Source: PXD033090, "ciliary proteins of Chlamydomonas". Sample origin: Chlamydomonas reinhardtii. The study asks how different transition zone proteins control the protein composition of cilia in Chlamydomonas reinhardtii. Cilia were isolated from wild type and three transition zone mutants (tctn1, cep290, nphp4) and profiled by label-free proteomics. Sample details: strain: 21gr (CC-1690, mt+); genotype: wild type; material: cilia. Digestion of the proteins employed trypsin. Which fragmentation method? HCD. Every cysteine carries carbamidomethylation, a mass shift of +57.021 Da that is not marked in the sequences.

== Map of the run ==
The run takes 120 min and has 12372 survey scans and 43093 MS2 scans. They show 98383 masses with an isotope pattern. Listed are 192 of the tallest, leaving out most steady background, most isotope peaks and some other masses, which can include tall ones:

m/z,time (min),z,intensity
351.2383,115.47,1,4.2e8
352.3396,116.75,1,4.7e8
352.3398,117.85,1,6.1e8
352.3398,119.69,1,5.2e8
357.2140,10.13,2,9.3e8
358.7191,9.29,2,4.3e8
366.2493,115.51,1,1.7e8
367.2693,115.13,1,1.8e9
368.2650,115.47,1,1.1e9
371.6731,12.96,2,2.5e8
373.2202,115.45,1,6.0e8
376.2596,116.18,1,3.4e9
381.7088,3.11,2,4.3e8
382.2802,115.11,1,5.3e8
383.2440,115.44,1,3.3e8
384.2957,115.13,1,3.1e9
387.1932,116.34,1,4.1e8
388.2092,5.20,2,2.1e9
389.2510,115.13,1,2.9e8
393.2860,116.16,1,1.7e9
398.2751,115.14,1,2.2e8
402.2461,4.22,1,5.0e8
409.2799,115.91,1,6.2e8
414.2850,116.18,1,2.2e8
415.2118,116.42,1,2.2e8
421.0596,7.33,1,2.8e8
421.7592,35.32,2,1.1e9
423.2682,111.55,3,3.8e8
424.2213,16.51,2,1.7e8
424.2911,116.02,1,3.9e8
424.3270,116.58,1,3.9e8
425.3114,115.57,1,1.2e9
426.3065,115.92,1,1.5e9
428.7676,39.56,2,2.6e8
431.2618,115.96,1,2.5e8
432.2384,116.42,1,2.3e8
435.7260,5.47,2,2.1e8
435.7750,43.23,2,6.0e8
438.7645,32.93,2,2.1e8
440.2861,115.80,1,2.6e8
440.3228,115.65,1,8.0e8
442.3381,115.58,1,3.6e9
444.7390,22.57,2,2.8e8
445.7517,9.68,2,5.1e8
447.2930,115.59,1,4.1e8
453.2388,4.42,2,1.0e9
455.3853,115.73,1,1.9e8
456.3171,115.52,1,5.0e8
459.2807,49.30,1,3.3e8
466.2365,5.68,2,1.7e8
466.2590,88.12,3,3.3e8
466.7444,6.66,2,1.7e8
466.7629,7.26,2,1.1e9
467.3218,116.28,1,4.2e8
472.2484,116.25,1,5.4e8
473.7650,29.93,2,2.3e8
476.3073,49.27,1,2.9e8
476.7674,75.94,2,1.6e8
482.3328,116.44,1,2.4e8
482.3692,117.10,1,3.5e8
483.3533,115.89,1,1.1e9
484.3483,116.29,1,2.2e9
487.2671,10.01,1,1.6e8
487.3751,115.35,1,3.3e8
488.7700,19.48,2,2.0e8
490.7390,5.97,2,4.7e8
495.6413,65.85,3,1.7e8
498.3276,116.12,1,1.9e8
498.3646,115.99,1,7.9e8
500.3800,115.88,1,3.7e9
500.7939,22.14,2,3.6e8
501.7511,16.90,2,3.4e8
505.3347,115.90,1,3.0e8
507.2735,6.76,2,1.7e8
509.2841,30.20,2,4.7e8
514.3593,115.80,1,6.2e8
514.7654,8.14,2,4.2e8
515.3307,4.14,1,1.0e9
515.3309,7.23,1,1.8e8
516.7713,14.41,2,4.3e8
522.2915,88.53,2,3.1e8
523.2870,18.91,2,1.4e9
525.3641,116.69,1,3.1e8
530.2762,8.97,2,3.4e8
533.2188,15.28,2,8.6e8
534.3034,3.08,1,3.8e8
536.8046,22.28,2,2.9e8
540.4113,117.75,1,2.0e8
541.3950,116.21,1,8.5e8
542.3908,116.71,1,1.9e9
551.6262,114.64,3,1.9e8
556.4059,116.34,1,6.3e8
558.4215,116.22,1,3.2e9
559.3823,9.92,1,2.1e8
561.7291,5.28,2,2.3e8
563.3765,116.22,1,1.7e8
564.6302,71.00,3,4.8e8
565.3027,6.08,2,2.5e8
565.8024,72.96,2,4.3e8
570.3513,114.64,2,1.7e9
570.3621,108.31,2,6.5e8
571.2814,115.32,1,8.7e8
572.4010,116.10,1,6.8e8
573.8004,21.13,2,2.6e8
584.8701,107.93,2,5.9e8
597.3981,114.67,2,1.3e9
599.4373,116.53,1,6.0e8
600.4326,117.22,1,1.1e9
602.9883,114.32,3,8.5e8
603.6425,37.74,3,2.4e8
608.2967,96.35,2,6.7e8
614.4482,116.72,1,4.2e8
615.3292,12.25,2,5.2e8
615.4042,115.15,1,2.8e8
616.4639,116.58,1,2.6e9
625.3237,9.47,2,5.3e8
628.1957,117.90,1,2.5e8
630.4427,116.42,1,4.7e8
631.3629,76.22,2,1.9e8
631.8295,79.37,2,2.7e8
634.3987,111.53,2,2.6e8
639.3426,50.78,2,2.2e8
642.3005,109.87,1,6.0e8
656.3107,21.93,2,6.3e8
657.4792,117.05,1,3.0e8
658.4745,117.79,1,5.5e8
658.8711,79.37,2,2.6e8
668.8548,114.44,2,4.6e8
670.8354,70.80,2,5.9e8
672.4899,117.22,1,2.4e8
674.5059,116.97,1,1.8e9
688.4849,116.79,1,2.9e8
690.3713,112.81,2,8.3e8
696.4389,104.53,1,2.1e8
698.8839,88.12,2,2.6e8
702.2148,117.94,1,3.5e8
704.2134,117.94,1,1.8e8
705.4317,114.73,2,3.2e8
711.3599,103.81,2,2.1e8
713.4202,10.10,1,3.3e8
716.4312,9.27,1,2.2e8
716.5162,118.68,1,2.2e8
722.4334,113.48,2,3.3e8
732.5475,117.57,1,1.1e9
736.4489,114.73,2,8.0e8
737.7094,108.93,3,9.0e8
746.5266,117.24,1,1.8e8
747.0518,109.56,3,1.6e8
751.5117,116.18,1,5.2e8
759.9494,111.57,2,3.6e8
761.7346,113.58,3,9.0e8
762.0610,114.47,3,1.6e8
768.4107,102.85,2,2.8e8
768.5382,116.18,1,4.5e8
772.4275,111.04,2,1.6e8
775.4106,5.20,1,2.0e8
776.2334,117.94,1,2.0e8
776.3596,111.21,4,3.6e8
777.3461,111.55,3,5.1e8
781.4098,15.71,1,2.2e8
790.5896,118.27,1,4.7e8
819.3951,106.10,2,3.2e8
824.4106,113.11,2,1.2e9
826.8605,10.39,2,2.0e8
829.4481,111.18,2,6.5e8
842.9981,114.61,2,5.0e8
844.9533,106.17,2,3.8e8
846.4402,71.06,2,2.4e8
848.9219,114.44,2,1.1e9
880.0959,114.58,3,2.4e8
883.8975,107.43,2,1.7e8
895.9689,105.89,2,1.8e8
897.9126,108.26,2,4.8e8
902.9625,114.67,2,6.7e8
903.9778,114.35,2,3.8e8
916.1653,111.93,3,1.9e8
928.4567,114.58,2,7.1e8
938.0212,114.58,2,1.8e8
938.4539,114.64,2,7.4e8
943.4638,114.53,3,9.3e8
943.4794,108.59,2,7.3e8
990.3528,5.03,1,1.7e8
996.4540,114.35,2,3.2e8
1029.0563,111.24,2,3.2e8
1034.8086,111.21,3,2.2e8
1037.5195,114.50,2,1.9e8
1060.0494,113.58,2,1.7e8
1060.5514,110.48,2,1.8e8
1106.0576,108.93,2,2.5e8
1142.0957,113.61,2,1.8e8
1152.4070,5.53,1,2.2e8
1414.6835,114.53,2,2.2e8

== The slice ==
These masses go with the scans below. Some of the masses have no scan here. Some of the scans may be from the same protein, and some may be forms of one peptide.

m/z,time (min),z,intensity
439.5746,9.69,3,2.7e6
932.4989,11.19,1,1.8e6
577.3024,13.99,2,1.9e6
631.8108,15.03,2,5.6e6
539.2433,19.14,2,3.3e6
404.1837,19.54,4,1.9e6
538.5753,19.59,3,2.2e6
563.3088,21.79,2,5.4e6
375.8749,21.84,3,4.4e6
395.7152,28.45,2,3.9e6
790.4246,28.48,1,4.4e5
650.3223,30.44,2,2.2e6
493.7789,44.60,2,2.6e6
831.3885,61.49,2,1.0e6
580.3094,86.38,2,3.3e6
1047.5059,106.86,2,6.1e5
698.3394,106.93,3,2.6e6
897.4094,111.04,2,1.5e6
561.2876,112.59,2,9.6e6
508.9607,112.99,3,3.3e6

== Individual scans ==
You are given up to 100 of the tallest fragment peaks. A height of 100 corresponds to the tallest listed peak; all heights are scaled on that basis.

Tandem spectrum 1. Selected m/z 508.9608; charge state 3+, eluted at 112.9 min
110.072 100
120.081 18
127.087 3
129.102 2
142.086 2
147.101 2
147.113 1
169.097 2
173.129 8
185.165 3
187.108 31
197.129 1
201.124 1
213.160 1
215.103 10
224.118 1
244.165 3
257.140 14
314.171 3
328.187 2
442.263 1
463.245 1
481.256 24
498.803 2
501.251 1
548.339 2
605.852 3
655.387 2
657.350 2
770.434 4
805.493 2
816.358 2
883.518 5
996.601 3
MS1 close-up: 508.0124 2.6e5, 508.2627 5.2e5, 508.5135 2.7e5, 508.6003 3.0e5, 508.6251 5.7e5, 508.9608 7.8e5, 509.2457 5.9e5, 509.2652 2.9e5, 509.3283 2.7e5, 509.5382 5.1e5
Proposed peptide: DVVDVLLLRPCPK at M+1 (0.99)
Source protein: MIR domain-containing protein (CHLRE_16g665450v5, A0A2K3CTW4)
Ion assignments:
mz,ion
129.102,y1-H2O
147.113,y1
187.108,a2
215.103,b2
244.165,y2
314.171,b3
328.187,internal DVL
442.263,y7²⁺
498.803,y8²⁺
501.251,y4
548.339,y9²⁺
605.852,y10²⁺
655.387,y11²⁺
657.350,y5
770.434,y6
883.518,y7
996.601,y8

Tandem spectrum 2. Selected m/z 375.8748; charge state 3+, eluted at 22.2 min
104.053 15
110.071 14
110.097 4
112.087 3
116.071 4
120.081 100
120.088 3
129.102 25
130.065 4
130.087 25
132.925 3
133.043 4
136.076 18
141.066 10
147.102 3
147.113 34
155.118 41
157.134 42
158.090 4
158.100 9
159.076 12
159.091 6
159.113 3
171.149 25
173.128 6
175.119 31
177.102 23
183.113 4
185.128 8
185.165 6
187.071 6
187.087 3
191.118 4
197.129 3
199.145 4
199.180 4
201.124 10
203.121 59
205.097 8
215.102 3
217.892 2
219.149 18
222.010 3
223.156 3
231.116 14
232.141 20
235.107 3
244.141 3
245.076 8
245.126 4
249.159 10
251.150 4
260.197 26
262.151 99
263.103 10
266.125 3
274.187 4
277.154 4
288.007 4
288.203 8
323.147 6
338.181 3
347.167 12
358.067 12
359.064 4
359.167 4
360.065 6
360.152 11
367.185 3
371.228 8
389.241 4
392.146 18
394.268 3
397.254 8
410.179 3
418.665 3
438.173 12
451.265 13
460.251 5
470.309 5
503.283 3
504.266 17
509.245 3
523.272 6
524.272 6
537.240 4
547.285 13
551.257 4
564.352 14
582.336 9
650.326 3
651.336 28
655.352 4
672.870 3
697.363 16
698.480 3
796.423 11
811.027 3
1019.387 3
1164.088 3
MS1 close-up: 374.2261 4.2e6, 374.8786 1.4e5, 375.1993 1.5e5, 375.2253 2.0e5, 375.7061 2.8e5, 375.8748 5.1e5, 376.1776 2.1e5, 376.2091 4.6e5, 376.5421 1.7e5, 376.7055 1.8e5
Proposed peptide: VMVVDGQHIK (0.99)
Source protein: MIR domain-containing protein (CHLRE_16g665450v5, A0A2K3CTW4)
Ion assignments:
mz,ion
104.053,immonium M
110.071,immonium H
129.102,y1-H2O
130.087,y1-NH3
147.113,y1
203.121,a2
231.116,b2
260.197,y2
323.147,internal GQH
397.254,y3
438.173,internal DGQH
582.336,y5
697.363,y6
796.423,y7

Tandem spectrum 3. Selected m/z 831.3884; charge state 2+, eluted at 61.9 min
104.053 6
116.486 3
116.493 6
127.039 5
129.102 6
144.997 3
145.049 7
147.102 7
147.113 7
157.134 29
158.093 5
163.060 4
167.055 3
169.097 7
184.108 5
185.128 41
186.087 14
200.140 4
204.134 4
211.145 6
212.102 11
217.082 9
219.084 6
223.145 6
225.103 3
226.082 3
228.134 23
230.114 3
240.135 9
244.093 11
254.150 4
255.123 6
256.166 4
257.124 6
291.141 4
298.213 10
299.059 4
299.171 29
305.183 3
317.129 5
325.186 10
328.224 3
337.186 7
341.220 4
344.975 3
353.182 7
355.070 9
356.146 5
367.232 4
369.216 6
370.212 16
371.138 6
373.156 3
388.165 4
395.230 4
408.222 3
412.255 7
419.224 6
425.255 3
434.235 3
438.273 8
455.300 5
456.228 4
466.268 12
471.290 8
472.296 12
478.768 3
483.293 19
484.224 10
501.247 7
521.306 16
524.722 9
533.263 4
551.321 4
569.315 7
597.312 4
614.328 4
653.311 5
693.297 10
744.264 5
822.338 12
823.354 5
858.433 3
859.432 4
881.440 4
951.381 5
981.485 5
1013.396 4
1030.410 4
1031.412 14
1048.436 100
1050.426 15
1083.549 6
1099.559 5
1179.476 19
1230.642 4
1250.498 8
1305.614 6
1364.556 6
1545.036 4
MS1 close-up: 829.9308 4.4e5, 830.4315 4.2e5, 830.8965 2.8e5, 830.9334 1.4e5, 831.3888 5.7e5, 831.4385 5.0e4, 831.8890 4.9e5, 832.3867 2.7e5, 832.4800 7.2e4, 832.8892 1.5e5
Proposed peptide: ALLNAMPEECNNTGK (0.99)
Source protein: MIR domain-containing protein (CHLRE_16g665450v5, A0A2K3CTW4)
Ion assignments:
mz,ion
104.053,immonium M
129.102,y1-H2O
147.113,y1
157.134,a2
158.093,internal NA-CO
185.128,b2
186.087,internal NA
200.140,internal LN-CO
204.134,y2
228.134,internal LN
298.213,b3
299.171,internal LNA
305.183,y3
317.129,internal NAM
341.220,internal LLN
356.146,internal PEE
395.230,b4-NH3
412.255,b4
419.224,y4
455.300,a5
466.268,b5-NH3
483.293,b5
524.722,y9²⁺
533.263,y5
614.328,b6
693.297,y6
744.264,internal PEECNN
822.338,y7
951.381,y8
1031.412,y9-NH3
1048.436,y9
1179.476,y10
1364.556,y12

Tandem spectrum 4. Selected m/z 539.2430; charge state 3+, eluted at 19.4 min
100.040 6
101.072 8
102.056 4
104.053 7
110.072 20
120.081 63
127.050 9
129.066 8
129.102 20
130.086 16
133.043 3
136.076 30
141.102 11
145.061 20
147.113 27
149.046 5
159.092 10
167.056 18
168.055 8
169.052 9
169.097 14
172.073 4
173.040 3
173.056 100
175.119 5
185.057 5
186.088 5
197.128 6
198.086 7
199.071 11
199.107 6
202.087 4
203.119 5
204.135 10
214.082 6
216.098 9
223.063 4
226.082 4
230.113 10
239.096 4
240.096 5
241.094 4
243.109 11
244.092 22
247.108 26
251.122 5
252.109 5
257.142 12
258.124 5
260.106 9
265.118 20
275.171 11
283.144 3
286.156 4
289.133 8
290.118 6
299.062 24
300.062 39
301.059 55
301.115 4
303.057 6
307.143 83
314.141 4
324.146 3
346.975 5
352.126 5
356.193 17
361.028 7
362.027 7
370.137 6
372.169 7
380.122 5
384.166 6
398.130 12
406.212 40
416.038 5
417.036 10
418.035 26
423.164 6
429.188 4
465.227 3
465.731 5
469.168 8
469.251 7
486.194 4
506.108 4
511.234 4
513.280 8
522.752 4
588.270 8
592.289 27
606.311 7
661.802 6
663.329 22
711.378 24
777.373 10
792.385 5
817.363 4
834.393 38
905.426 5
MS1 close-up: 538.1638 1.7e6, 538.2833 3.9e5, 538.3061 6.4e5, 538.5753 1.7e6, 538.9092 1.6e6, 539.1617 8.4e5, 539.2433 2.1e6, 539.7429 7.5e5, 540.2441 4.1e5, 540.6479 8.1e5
Proposed peptide: EYFMNHWHGHAGK at M+2 (0.80); else another sequence or form (0.20)
Source protein: MIR domain-containing protein (CHLRE_16g665450v5, A0A2K3CTW4), if the peptide is right
Ion assignments:
mz,ion
102.056,a1
104.053,immonium M
110.072,immonium H
120.081,immonium F
129.102,y1-H2O
130.086,y1-NH3
136.076,immonium Y
147.113,y1
159.092,immonium W
204.135,y2
265.118,a2
275.171,y3
465.227,y8²⁺
465.731,y8²⁺+i
469.251,y5
606.311,y6
792.385,y7

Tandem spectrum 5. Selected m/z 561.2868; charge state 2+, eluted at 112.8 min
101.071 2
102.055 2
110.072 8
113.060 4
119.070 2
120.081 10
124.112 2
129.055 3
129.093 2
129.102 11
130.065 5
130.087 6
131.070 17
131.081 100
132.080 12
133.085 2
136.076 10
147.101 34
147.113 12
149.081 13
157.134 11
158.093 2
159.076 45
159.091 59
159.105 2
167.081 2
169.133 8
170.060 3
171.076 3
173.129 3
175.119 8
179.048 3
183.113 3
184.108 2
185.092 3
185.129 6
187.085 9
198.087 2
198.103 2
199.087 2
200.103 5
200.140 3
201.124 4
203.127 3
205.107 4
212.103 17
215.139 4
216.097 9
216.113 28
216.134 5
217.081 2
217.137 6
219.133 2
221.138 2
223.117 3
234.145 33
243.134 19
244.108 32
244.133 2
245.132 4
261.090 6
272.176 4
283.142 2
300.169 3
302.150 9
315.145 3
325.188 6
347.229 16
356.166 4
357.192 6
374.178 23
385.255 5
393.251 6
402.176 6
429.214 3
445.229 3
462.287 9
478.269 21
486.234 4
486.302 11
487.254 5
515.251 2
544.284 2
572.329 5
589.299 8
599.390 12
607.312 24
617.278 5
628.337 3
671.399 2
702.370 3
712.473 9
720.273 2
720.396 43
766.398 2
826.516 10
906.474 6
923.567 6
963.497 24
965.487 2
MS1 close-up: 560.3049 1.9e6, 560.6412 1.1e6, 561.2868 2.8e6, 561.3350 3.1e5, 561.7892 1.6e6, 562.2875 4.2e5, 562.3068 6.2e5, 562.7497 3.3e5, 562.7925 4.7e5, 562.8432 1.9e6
Proposed peptide: SAGWLEMLSK (0.99)
Source protein: MIR domain-containing protein (CHLRE_16g665450v5, A0A2K3CTW4)
Ion assignments:
mz,ion
102.055,immonium E
129.102,y1-H2O
130.087,y1-NH3
131.081,a2
147.113,y1
159.076,b2
159.091,immonium W
173.129,internal LS-CO
183.113,internal LS-H2O
198.087,b3-H2O
201.124,internal LS
215.139,internal LE-CO
216.097,b3
216.113,internal GW-CO
216.134,y2-H2O
217.137,internal ML-CO
234.145,y2
243.134,internal LE
244.108,internal GW
245.132,internal ML
261.090,internal EM
272.176,internal WL-CO
300.169,internal WL
315.145,internal AGW
347.229,y3
357.192,internal GWL
402.176,b4
429.214,internal WLE
445.229,y7-NH3²⁺
478.269,y4
486.234,internal GWLE
487.254,internal LEML
589.299,y5-H2O
607.312,y5
720.396,y6
906.474,y7
963.497,y8

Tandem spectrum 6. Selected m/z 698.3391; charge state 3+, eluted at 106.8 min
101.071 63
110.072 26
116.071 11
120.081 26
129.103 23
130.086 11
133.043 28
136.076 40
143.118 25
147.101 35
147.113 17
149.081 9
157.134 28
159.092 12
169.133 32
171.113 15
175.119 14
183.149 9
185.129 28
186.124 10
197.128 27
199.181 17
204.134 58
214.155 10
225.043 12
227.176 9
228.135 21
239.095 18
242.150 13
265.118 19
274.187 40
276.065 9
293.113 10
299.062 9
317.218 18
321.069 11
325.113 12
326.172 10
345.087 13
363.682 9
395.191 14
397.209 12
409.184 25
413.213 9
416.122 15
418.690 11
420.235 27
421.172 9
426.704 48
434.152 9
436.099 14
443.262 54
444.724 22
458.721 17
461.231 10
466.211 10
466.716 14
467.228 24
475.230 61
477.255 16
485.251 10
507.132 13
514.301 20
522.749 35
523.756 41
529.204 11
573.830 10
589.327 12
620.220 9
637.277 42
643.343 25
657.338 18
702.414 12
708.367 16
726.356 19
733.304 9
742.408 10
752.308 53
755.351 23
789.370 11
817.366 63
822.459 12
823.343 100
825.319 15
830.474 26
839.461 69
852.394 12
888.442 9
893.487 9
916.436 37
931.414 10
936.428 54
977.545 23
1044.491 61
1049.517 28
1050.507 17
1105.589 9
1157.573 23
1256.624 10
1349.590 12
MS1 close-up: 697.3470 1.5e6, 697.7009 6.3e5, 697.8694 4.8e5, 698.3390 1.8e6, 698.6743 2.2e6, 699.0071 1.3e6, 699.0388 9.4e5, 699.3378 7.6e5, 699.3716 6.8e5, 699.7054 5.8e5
Proposed peptide: LAYHTACVQLLADCCIGK (0.99)
Source protein: MIR domain-containing protein (CHLRE_16g665450v5, A0A2K3CTW4)
Ion assignments:
mz,ion
101.071,immonium Q
110.072,immonium H
129.103,y1-H2O
130.086,y1-NH3
133.043,immonium C(cam)
136.076,immonium Y
147.113,y1
157.134,a2
185.129,b2
186.124,y2-H2O
204.134,y2
317.218,y3
409.184,b7²⁺
434.152,internal CCI
436.099,internal DCC
458.721,b8²⁺
485.251,b4
507.132,internal ADCC
522.749,b9²⁺
637.277,y5
657.338,b6
752.308,y6
789.370,a7
817.366,b7
823.343,y7
888.442,a8
916.436,b8
936.428,y8
1044.491,b9
1049.517,y9
1157.573,b10

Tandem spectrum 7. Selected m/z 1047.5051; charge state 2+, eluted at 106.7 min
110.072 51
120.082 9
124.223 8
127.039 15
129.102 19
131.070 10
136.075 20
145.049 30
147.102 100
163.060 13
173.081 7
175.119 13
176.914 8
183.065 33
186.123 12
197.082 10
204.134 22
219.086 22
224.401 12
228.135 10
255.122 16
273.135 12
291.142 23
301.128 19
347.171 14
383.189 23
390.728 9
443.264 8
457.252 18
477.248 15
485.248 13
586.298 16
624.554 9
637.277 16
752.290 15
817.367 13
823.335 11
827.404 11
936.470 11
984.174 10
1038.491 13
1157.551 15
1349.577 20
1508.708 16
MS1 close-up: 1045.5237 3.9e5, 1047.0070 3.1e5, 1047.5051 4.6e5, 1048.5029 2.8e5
Proposed peptide: LAYHTACVQLLADCCIGK at M+1 (0.90)
Source protein: MIR domain-containing protein (CHLRE_16g665450v5, A0A2K3CTW4)
Ion assignments:
mz,ion
110.072,immonium H
129.102,y1-H2O
136.075,immonium Y
186.123,y2-H2O
204.134,y2
457.252,a4
477.248,y4
485.248,b4
586.298,b5
637.277,y5
817.367,b7
823.335,y7
1038.491,p-NH3²⁺

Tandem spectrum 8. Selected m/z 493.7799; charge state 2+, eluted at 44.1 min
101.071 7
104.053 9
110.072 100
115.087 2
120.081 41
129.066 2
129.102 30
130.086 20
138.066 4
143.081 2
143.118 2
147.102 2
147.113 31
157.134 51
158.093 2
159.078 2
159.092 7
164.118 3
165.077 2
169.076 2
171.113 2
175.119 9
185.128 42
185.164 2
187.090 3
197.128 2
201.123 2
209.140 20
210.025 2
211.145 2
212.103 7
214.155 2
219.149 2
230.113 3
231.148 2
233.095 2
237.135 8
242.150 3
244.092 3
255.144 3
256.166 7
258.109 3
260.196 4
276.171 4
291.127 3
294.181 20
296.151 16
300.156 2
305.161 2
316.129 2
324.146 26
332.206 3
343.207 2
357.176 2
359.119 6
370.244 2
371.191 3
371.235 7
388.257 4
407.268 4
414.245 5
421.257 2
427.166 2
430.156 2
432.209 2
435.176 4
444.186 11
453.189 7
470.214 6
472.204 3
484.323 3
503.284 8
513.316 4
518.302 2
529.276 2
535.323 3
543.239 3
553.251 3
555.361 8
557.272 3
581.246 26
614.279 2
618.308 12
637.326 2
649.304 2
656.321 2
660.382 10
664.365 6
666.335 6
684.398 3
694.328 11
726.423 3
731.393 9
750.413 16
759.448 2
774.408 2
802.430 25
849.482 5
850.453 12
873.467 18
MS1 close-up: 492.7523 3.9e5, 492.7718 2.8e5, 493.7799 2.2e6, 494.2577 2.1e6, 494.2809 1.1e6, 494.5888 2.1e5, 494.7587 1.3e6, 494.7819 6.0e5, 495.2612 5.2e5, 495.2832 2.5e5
Proposed peptide: IAALDDQLK (0.99)
Source protein: MIR domain-containing protein (CHLRE_16g665450v5, A0A2K3CTW4)
Ion assignments:
mz,ion
101.071,immonium Q
129.102,y1-H2O
130.086,y1-NH3
147.113,y1
157.134,a2
185.128,b2
256.166,b3
260.196,y2
300.156,internal ALD
357.176,internal DQL
359.119,internal DDQ
370.244,y3-H2O
371.191,internal AALD
388.257,y3
472.204,internal LDDQ
503.284,y4
618.308,y5
731.393,y6
802.430,y7
873.467,y8
Further peaks fit a co-eluting peptide: HWEQIFK (2+), giving y2 294.181, b2 324.146, y3 407.268, b3 453.189, y4 535.323, b4 581.246, y5 664.365, b5 694.328

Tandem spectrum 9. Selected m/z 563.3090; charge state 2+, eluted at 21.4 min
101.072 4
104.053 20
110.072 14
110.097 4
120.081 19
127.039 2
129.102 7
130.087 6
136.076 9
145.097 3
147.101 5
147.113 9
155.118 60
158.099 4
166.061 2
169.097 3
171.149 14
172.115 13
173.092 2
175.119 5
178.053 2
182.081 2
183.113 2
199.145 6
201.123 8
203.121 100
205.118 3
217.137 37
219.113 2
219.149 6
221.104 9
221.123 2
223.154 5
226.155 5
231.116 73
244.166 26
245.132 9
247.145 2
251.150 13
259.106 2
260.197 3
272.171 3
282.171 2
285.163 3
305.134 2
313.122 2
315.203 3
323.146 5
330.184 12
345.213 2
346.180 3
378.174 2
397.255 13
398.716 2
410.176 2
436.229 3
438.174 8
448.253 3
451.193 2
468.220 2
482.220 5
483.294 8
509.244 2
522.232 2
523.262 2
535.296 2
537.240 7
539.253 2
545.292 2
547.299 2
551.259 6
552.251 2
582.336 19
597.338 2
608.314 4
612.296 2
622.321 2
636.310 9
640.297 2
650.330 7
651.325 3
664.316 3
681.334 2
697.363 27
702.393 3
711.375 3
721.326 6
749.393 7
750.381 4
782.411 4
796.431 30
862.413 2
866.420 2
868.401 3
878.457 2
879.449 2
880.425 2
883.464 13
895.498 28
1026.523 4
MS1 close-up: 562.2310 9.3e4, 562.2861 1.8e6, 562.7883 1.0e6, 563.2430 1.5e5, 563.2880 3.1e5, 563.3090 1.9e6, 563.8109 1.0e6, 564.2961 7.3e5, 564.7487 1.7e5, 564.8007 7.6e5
Same neutral mass as scan 2, in a different charge state. Shared peaks include that scan's b2, y1, y2, y3, y5, y6 and y7.
Proposed peptide: VMVVDGQHIK (0.99)
Source protein: MIR domain-containing protein (CHLRE_16g665450v5, A0A2K3CTW4)
Ion assignments:
mz,ion
101.072,immonium Q
104.053,immonium M
110.072,immonium H
129.102,y1-H2O
130.087,y1-NH3
147.113,y1
171.149,internal VV-CO
199.145,internal VV
203.121,a2
223.154,internal HI-CO
231.116,b2
251.150,internal HI
260.197,y2
323.146,internal GQH
330.184,b3
397.255,y3
398.716,y7²⁺
436.229,internal GQHI
438.174,internal DGQH
448.253,y8²⁺
582.336,y5
697.363,y6
796.431,y7
866.420,b8
895.498,y8
Further peaks fit a co-eluting peptide: MLTANNPAAPK (2+), giving y2 244.166, b2 245.132, y3 315.203, b3 346.180, y5 483.294, y6 597.338, y7 711.375, y8 782.411, y9 883.464

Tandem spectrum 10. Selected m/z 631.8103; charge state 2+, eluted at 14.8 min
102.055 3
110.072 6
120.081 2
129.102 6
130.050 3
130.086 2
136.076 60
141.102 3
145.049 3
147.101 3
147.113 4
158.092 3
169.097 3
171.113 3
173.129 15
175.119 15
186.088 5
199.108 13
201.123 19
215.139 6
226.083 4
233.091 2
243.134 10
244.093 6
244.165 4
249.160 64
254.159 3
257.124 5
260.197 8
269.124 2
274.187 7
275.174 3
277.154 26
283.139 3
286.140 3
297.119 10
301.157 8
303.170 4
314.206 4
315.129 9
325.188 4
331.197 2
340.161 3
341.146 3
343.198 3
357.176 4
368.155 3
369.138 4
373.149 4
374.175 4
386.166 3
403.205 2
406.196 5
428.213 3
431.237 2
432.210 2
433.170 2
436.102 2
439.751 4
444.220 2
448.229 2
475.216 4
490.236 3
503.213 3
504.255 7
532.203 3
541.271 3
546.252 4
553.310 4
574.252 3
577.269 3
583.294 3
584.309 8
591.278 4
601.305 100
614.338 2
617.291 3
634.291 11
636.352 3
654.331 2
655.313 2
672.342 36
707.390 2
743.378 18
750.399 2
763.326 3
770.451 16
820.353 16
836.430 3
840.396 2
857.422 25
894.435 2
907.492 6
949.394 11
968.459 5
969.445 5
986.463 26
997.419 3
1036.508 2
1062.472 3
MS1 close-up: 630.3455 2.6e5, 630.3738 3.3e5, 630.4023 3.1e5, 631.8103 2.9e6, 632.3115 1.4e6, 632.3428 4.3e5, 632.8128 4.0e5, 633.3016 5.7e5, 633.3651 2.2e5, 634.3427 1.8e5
Proposed peptide: YLENAAPGGAGSR (0.99)
Source protein: MIR domain-containing protein (CHLRE_16g665450v5, A0A2K3CTW4)
Ion assignments:
mz,ion
102.055,immonium E
136.076,immonium Y
141.102,internal AP-CO
158.092,y1-NH3
169.097,internal AP
175.119,y1
186.088,internal NA
215.139,internal LE-CO
226.083,internal EN-H2O
243.134,internal LE
244.093,internal EN
249.160,a2
257.124,internal NAA
277.154,b2
283.139,internal APGG
297.119,internal ENA-H2O
301.157,y7²⁺
315.129,internal ENA
340.161,internal PGGAG
357.176,internal LEN
386.166,internal ENAA
406.196,b3
428.213,internal LENA
503.213,b4-NH3
504.255,y6
541.271,y12-H2O²⁺
574.252,b5-NH3
583.294,y7-H2O
591.278,b5
601.305,y7
654.331,y8-H2O
655.313,y8-NH3
672.342,y8
743.378,y9
840.396,y10-NH3
857.422,y10
968.459,y11-H2O
969.445,y11-NH3
986.463,y11
Further peaks fit a co-eluting peptide: SLLEGEGSSGGGGR (2+), giving b2 201.123, b3 314.206, y5 403.205, y6 490.236, y7 577.269, y8 634.291, y10 820.353, y11 949.394

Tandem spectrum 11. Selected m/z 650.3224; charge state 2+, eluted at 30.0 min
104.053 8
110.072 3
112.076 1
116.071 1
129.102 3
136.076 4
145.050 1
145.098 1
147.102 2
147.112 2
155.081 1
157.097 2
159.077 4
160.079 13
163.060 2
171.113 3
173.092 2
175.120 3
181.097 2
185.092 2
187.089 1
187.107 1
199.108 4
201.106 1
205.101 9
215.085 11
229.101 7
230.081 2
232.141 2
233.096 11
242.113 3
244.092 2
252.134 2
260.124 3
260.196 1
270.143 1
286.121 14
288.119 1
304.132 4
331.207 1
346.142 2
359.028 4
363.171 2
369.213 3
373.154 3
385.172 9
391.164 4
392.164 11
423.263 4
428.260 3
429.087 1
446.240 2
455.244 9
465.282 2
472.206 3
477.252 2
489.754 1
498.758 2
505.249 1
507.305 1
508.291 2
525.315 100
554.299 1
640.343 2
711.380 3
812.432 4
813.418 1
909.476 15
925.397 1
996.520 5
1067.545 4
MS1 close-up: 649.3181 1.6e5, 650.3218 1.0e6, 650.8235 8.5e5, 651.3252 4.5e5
Proposed peptide: MTASPTADPPVGR (0.99)
Source protein: MIR domain-containing protein (CHLRE_16g665450v5, A0A2K3CTW4)
Ion assignments:
mz,ion
104.053,immonium M
129.102,internal VG-CO
145.098,internal TA-CO
155.081,internal TA-H2O
157.097,internal VG
159.077,internal AS
171.113,internal PT-CO
173.092,internal TA
175.120,y1
181.097,internal PT-H2O
185.092,internal SP
199.108,internal PT
205.101,a2
215.085,b2-H2O
232.141,y2
233.096,b2
242.113,internal TAS-H2O
252.134,internal PTA-H2O
260.124,internal TAS
270.143,internal PTA
286.121,b3-H2O
288.119,internal TAD
304.132,b3
331.207,y3
363.171,a4
373.154,b4-H2O
385.172,internal PTAD
391.164,b4
428.260,y4
446.240,y9-H2O²⁺
455.244,y9²⁺
489.754,y10-H2O²⁺
498.758,y10²⁺
508.291,y5-NH3
525.315,y5
640.343,y6
711.380,y7
812.432,y8
909.476,y9
996.520,y10
1067.545,y11

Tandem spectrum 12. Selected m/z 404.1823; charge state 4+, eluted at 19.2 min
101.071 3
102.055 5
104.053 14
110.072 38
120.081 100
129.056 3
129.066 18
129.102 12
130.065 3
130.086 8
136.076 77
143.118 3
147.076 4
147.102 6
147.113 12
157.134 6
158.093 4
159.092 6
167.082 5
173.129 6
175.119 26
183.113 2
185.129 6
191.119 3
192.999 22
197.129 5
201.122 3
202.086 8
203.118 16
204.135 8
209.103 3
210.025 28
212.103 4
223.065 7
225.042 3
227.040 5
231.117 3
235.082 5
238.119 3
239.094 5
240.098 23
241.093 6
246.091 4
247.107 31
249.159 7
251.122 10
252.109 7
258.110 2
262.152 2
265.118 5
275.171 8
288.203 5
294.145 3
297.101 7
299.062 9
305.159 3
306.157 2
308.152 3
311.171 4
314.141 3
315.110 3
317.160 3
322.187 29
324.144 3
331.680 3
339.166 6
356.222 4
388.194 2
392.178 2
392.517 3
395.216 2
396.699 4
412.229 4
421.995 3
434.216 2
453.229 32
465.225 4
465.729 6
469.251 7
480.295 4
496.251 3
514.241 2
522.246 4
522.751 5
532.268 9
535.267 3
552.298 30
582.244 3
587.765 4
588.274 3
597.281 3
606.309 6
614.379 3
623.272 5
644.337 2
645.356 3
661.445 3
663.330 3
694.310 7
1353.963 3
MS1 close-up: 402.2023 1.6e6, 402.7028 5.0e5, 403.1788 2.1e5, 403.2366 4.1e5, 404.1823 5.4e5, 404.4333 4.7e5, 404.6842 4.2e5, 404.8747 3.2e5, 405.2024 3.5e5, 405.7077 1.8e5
Proposed peptide: EYFMNHWHGHAGK (0.99)
Source protein: MIR domain-containing protein (CHLRE_16g665450v5, A0A2K3CTW4)
Ion assignments:
mz,ion
102.055,a1
104.053,immonium M
110.072,immonium H
120.081,immonium F
129.102,y1-H2O
130.086,y1-NH3
136.076,immonium Y
147.113,y1
159.092,immonium W
204.135,y2
265.118,a2
275.171,y3
392.178,y10³⁺
396.699,y7²⁺
412.229,y4
465.225,y8²⁺
469.251,y5
522.246,y9²⁺
522.751,y9²⁺+i
587.765,y10²⁺
606.309,y6

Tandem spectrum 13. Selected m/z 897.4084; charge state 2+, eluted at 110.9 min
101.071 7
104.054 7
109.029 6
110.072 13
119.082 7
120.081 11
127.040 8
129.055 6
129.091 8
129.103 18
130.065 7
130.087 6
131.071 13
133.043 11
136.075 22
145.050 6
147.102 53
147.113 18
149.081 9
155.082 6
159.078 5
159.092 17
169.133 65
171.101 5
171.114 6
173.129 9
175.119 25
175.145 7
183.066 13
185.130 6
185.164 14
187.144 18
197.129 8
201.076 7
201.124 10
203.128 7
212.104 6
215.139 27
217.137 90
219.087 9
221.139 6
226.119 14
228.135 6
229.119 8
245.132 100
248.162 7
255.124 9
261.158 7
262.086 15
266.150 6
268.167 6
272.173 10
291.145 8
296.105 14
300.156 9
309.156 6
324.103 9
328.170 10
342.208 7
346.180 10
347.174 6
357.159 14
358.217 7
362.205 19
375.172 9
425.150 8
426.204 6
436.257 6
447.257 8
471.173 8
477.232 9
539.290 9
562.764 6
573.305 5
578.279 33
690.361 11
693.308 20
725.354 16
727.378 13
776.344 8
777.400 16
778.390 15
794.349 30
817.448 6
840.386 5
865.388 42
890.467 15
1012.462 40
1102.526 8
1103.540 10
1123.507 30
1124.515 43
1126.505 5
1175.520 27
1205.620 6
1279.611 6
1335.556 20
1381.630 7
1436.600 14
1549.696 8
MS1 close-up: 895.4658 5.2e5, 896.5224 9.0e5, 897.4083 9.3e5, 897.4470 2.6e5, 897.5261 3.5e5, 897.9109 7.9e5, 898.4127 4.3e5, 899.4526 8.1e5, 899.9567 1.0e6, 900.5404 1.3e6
Proposed peptide: LMLTCYFATDTDNTK (0.99)
Source protein: MIR domain-containing protein (CHLRE_16g665450v5, A0A2K3CTW4)
Ion assignments:
mz,ion
104.054,immonium M
120.081,immonium F
129.103,y1-H2O
130.087,y1-NH3
133.043,immonium C(cam)
136.075,immonium Y
147.113,y1
217.137,a2
245.132,b2
248.162,y2
328.170,internal MLT-H2O
346.180,internal MLT
357.159,internal LTC-H2O
358.217,b3
362.205,y3
375.172,internal LTC
425.150,internal TCY
471.173,internal CYF
477.232,y4
578.279,y5
693.308,y6
776.344,y7-H2O
794.349,y7
865.388,y8
1012.462,y9
1175.520,y10
1335.556,y11
1436.600,y12
1549.696,y13

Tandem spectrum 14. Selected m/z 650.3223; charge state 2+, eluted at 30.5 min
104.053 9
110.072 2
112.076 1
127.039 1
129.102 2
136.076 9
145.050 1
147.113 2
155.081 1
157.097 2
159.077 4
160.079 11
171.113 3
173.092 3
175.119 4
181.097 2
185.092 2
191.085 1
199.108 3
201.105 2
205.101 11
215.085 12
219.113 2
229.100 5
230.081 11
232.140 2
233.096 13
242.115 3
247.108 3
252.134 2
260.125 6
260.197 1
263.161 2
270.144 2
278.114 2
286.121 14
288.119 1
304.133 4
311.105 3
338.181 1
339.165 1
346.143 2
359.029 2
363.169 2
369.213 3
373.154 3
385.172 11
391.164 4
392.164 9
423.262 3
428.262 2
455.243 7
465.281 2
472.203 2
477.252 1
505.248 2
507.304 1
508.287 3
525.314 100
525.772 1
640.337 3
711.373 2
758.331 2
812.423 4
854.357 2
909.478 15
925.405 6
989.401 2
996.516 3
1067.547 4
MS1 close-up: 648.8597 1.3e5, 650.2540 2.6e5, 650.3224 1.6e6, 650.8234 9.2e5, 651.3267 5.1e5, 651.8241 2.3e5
Same precursor as scan 11. The peaks in common include that scan's y5, y6, y7, y8, y9, y9²⁺, y10 and y11.
Proposed peptide: MTASPTADPPVGR (0.99)
Source protein: MIR domain-containing protein (CHLRE_16g665450v5, A0A2K3CTW4)
Ion assignments:
mz,ion
104.053,immonium M
129.102,internal VG-CO
155.081,internal TA-H2O
157.097,internal VG
159.077,internal AS
171.113,internal PT-CO
173.092,internal TA
175.119,y1
181.097,internal PT-H2O
185.092,internal SP
199.108,internal PT
205.101,a2
215.085,b2-H2O
232.140,y2
233.096,b2
242.115,internal TAS-H2O
252.134,internal PTA-H2O
260.125,internal TAS
270.144,internal PTA
286.121,b3-H2O
288.119,internal TAD
304.133,b3
363.169,a4
373.154,b4-H2O
385.172,internal PTAD
391.164,b4
428.262,y4
455.243,y9²⁺
508.287,y5-NH3
525.314,y5
640.337,y6
711.373,y7
812.423,y8
909.478,y9
996.516,y10
1067.547,y11

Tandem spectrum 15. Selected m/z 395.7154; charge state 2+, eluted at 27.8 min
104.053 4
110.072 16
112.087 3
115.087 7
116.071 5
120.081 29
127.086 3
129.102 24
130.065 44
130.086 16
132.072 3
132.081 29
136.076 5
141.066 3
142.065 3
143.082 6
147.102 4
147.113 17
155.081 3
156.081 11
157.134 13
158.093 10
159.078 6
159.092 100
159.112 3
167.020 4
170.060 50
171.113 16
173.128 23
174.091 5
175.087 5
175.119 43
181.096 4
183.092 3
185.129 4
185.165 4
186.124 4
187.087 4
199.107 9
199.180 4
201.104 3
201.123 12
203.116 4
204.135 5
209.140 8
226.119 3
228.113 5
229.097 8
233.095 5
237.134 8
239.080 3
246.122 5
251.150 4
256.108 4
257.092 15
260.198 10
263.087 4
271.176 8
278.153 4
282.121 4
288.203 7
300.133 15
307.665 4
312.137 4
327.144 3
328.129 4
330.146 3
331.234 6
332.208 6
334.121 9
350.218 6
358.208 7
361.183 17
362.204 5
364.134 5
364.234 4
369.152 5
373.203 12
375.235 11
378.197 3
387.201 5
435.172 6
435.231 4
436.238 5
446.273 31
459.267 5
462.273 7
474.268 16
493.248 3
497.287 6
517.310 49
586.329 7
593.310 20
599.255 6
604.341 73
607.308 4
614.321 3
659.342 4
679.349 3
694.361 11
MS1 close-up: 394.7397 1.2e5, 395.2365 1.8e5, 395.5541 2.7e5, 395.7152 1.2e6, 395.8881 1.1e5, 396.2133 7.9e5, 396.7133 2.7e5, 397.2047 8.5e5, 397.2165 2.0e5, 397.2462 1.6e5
Proposed peptide: WSAASLR (0.99)
Source protein: MIR domain-containing protein (CHLRE_16g665450v5, A0A2K3CTW4)
Ion assignments:
mz,ion
112.087,immonium R-NH3
158.093,y1-NH3
159.092,immonium W
175.119,y1
246.122,a2
256.108,b2-H2O
271.176,y2-NH3
288.203,y2
327.144,b3-H2O
358.208,y3-NH3
375.235,y3
387.201,p-NH3²⁺
446.273,y4
517.310,y5
586.329,y6-H2O
604.341,y6

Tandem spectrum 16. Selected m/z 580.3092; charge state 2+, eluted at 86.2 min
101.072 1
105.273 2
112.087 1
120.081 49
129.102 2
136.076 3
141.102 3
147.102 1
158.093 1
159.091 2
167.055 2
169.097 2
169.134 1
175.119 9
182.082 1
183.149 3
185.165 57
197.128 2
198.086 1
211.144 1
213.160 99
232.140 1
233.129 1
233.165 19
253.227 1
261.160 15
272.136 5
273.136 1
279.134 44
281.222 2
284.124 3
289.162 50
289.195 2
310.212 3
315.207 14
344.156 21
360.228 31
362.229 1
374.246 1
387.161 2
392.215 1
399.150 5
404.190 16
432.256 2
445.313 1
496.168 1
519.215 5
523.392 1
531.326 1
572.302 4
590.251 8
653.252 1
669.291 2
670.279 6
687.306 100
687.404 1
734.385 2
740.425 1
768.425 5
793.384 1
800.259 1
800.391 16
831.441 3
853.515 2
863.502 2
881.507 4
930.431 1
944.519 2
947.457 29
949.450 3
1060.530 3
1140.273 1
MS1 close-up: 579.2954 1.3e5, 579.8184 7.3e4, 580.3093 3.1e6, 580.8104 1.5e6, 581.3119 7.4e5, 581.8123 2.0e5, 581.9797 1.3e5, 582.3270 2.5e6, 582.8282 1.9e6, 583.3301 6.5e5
Proposed peptide: VLFLPADDNR (0.99)
Source protein: MIR domain-containing protein (CHLRE_16g665450v5, A0A2K3CTW4)
Ion assignments:
mz,ion
112.087,immonium R-NH3
120.081,immonium F
141.102,internal PA-CO
158.093,y1-NH3
169.097,internal PA
175.119,y1
183.149,internal LP-CO
185.165,a2
211.144,internal LP
213.160,b2
233.165,internal LF-CO
261.160,internal LF
272.136,y2-NH3
284.124,internal PAD
289.162,y2
344.156,y6²⁺
360.228,b3
374.246,internal LFL
387.161,y3-NH3
399.150,internal PADD
404.190,y3
519.215,y4
590.251,y5
669.291,y6-H2O
670.279,y6-NH3
687.306,y6
800.391,y7
930.431,y8-NH3
947.457,y8

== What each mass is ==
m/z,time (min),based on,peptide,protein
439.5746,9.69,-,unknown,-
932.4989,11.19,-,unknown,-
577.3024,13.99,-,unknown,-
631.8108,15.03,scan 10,YLENAAPGGAGSR,MIR domain-containing protein (A0A2K3CTW4)
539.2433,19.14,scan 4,EYFMNHWHGHAGK at M+2 (uncertain),"MIR domain-containing protein (A0A2K3CTW4), if the peptide is right"
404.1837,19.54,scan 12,EYFMNHWHGHAGK,MIR domain-containing protein (A0A2K3CTW4)
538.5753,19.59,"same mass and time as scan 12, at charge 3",EYFMNHWHGHAGK,MIR domain-containing protein (A0A2K3CTW4)
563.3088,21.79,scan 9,VMVVDGQHIK,MIR domain-containing protein (A0A2K3CTW4)
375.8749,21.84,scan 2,VMVVDGQHIK,MIR domain-containing protein (A0A2K3CTW4)
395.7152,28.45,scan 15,WSAASLR,MIR domain-containing protein (A0A2K3CTW4)
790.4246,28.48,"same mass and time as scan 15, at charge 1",WSAASLR,MIR domain-containing protein (A0A2K3CTW4)
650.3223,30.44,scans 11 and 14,MTASPTADPPVGR,MIR domain-containing protein (A0A2K3CTW4)
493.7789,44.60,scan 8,IAALDDQLK,MIR domain-containing protein (A0A2K3CTW4)
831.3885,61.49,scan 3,ALLNAMPEECNNTGK,MIR domain-containing protein (A0A2K3CTW4)
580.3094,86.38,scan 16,VLFLPADDNR,MIR domain-containing protein (A0A2K3CTW4)
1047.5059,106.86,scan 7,LAYHTACVQLLADCCIGK at M+1,MIR domain-containing protein (A0A2K3CTW4)
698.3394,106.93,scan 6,LAYHTACVQLLADCCIGK,MIR domain-containing protein (A0A2K3CTW4)
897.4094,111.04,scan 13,LMLTCYFATDTDNTK,MIR domain-containing protein (A0A2K3CTW4)
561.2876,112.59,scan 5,SAGWLEMLSK,MIR domain-containing protein (A0A2K3CTW4)
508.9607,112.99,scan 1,DVVDVLLLRPCPK at M+1,MIR domain-containing protein (A0A2K3CTW4)

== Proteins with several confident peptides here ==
- Scans 1, 2, 3, 5, 6, 7, 8, 9, 10, 11, 12, 13, 14, 15 and 16: 12 peptides of MIR domain-containing protein (CHLRE_16g665450v5, A0A2K3CTW4). These scans cover residues 1549-1568, 1585-1594, 1607-1637, 1653-1672, 1681-1695, 1728-1740, 1789-1801, 1817-1825 and 1849-1863 of its 3210 residues. Scan 4 may belong here too.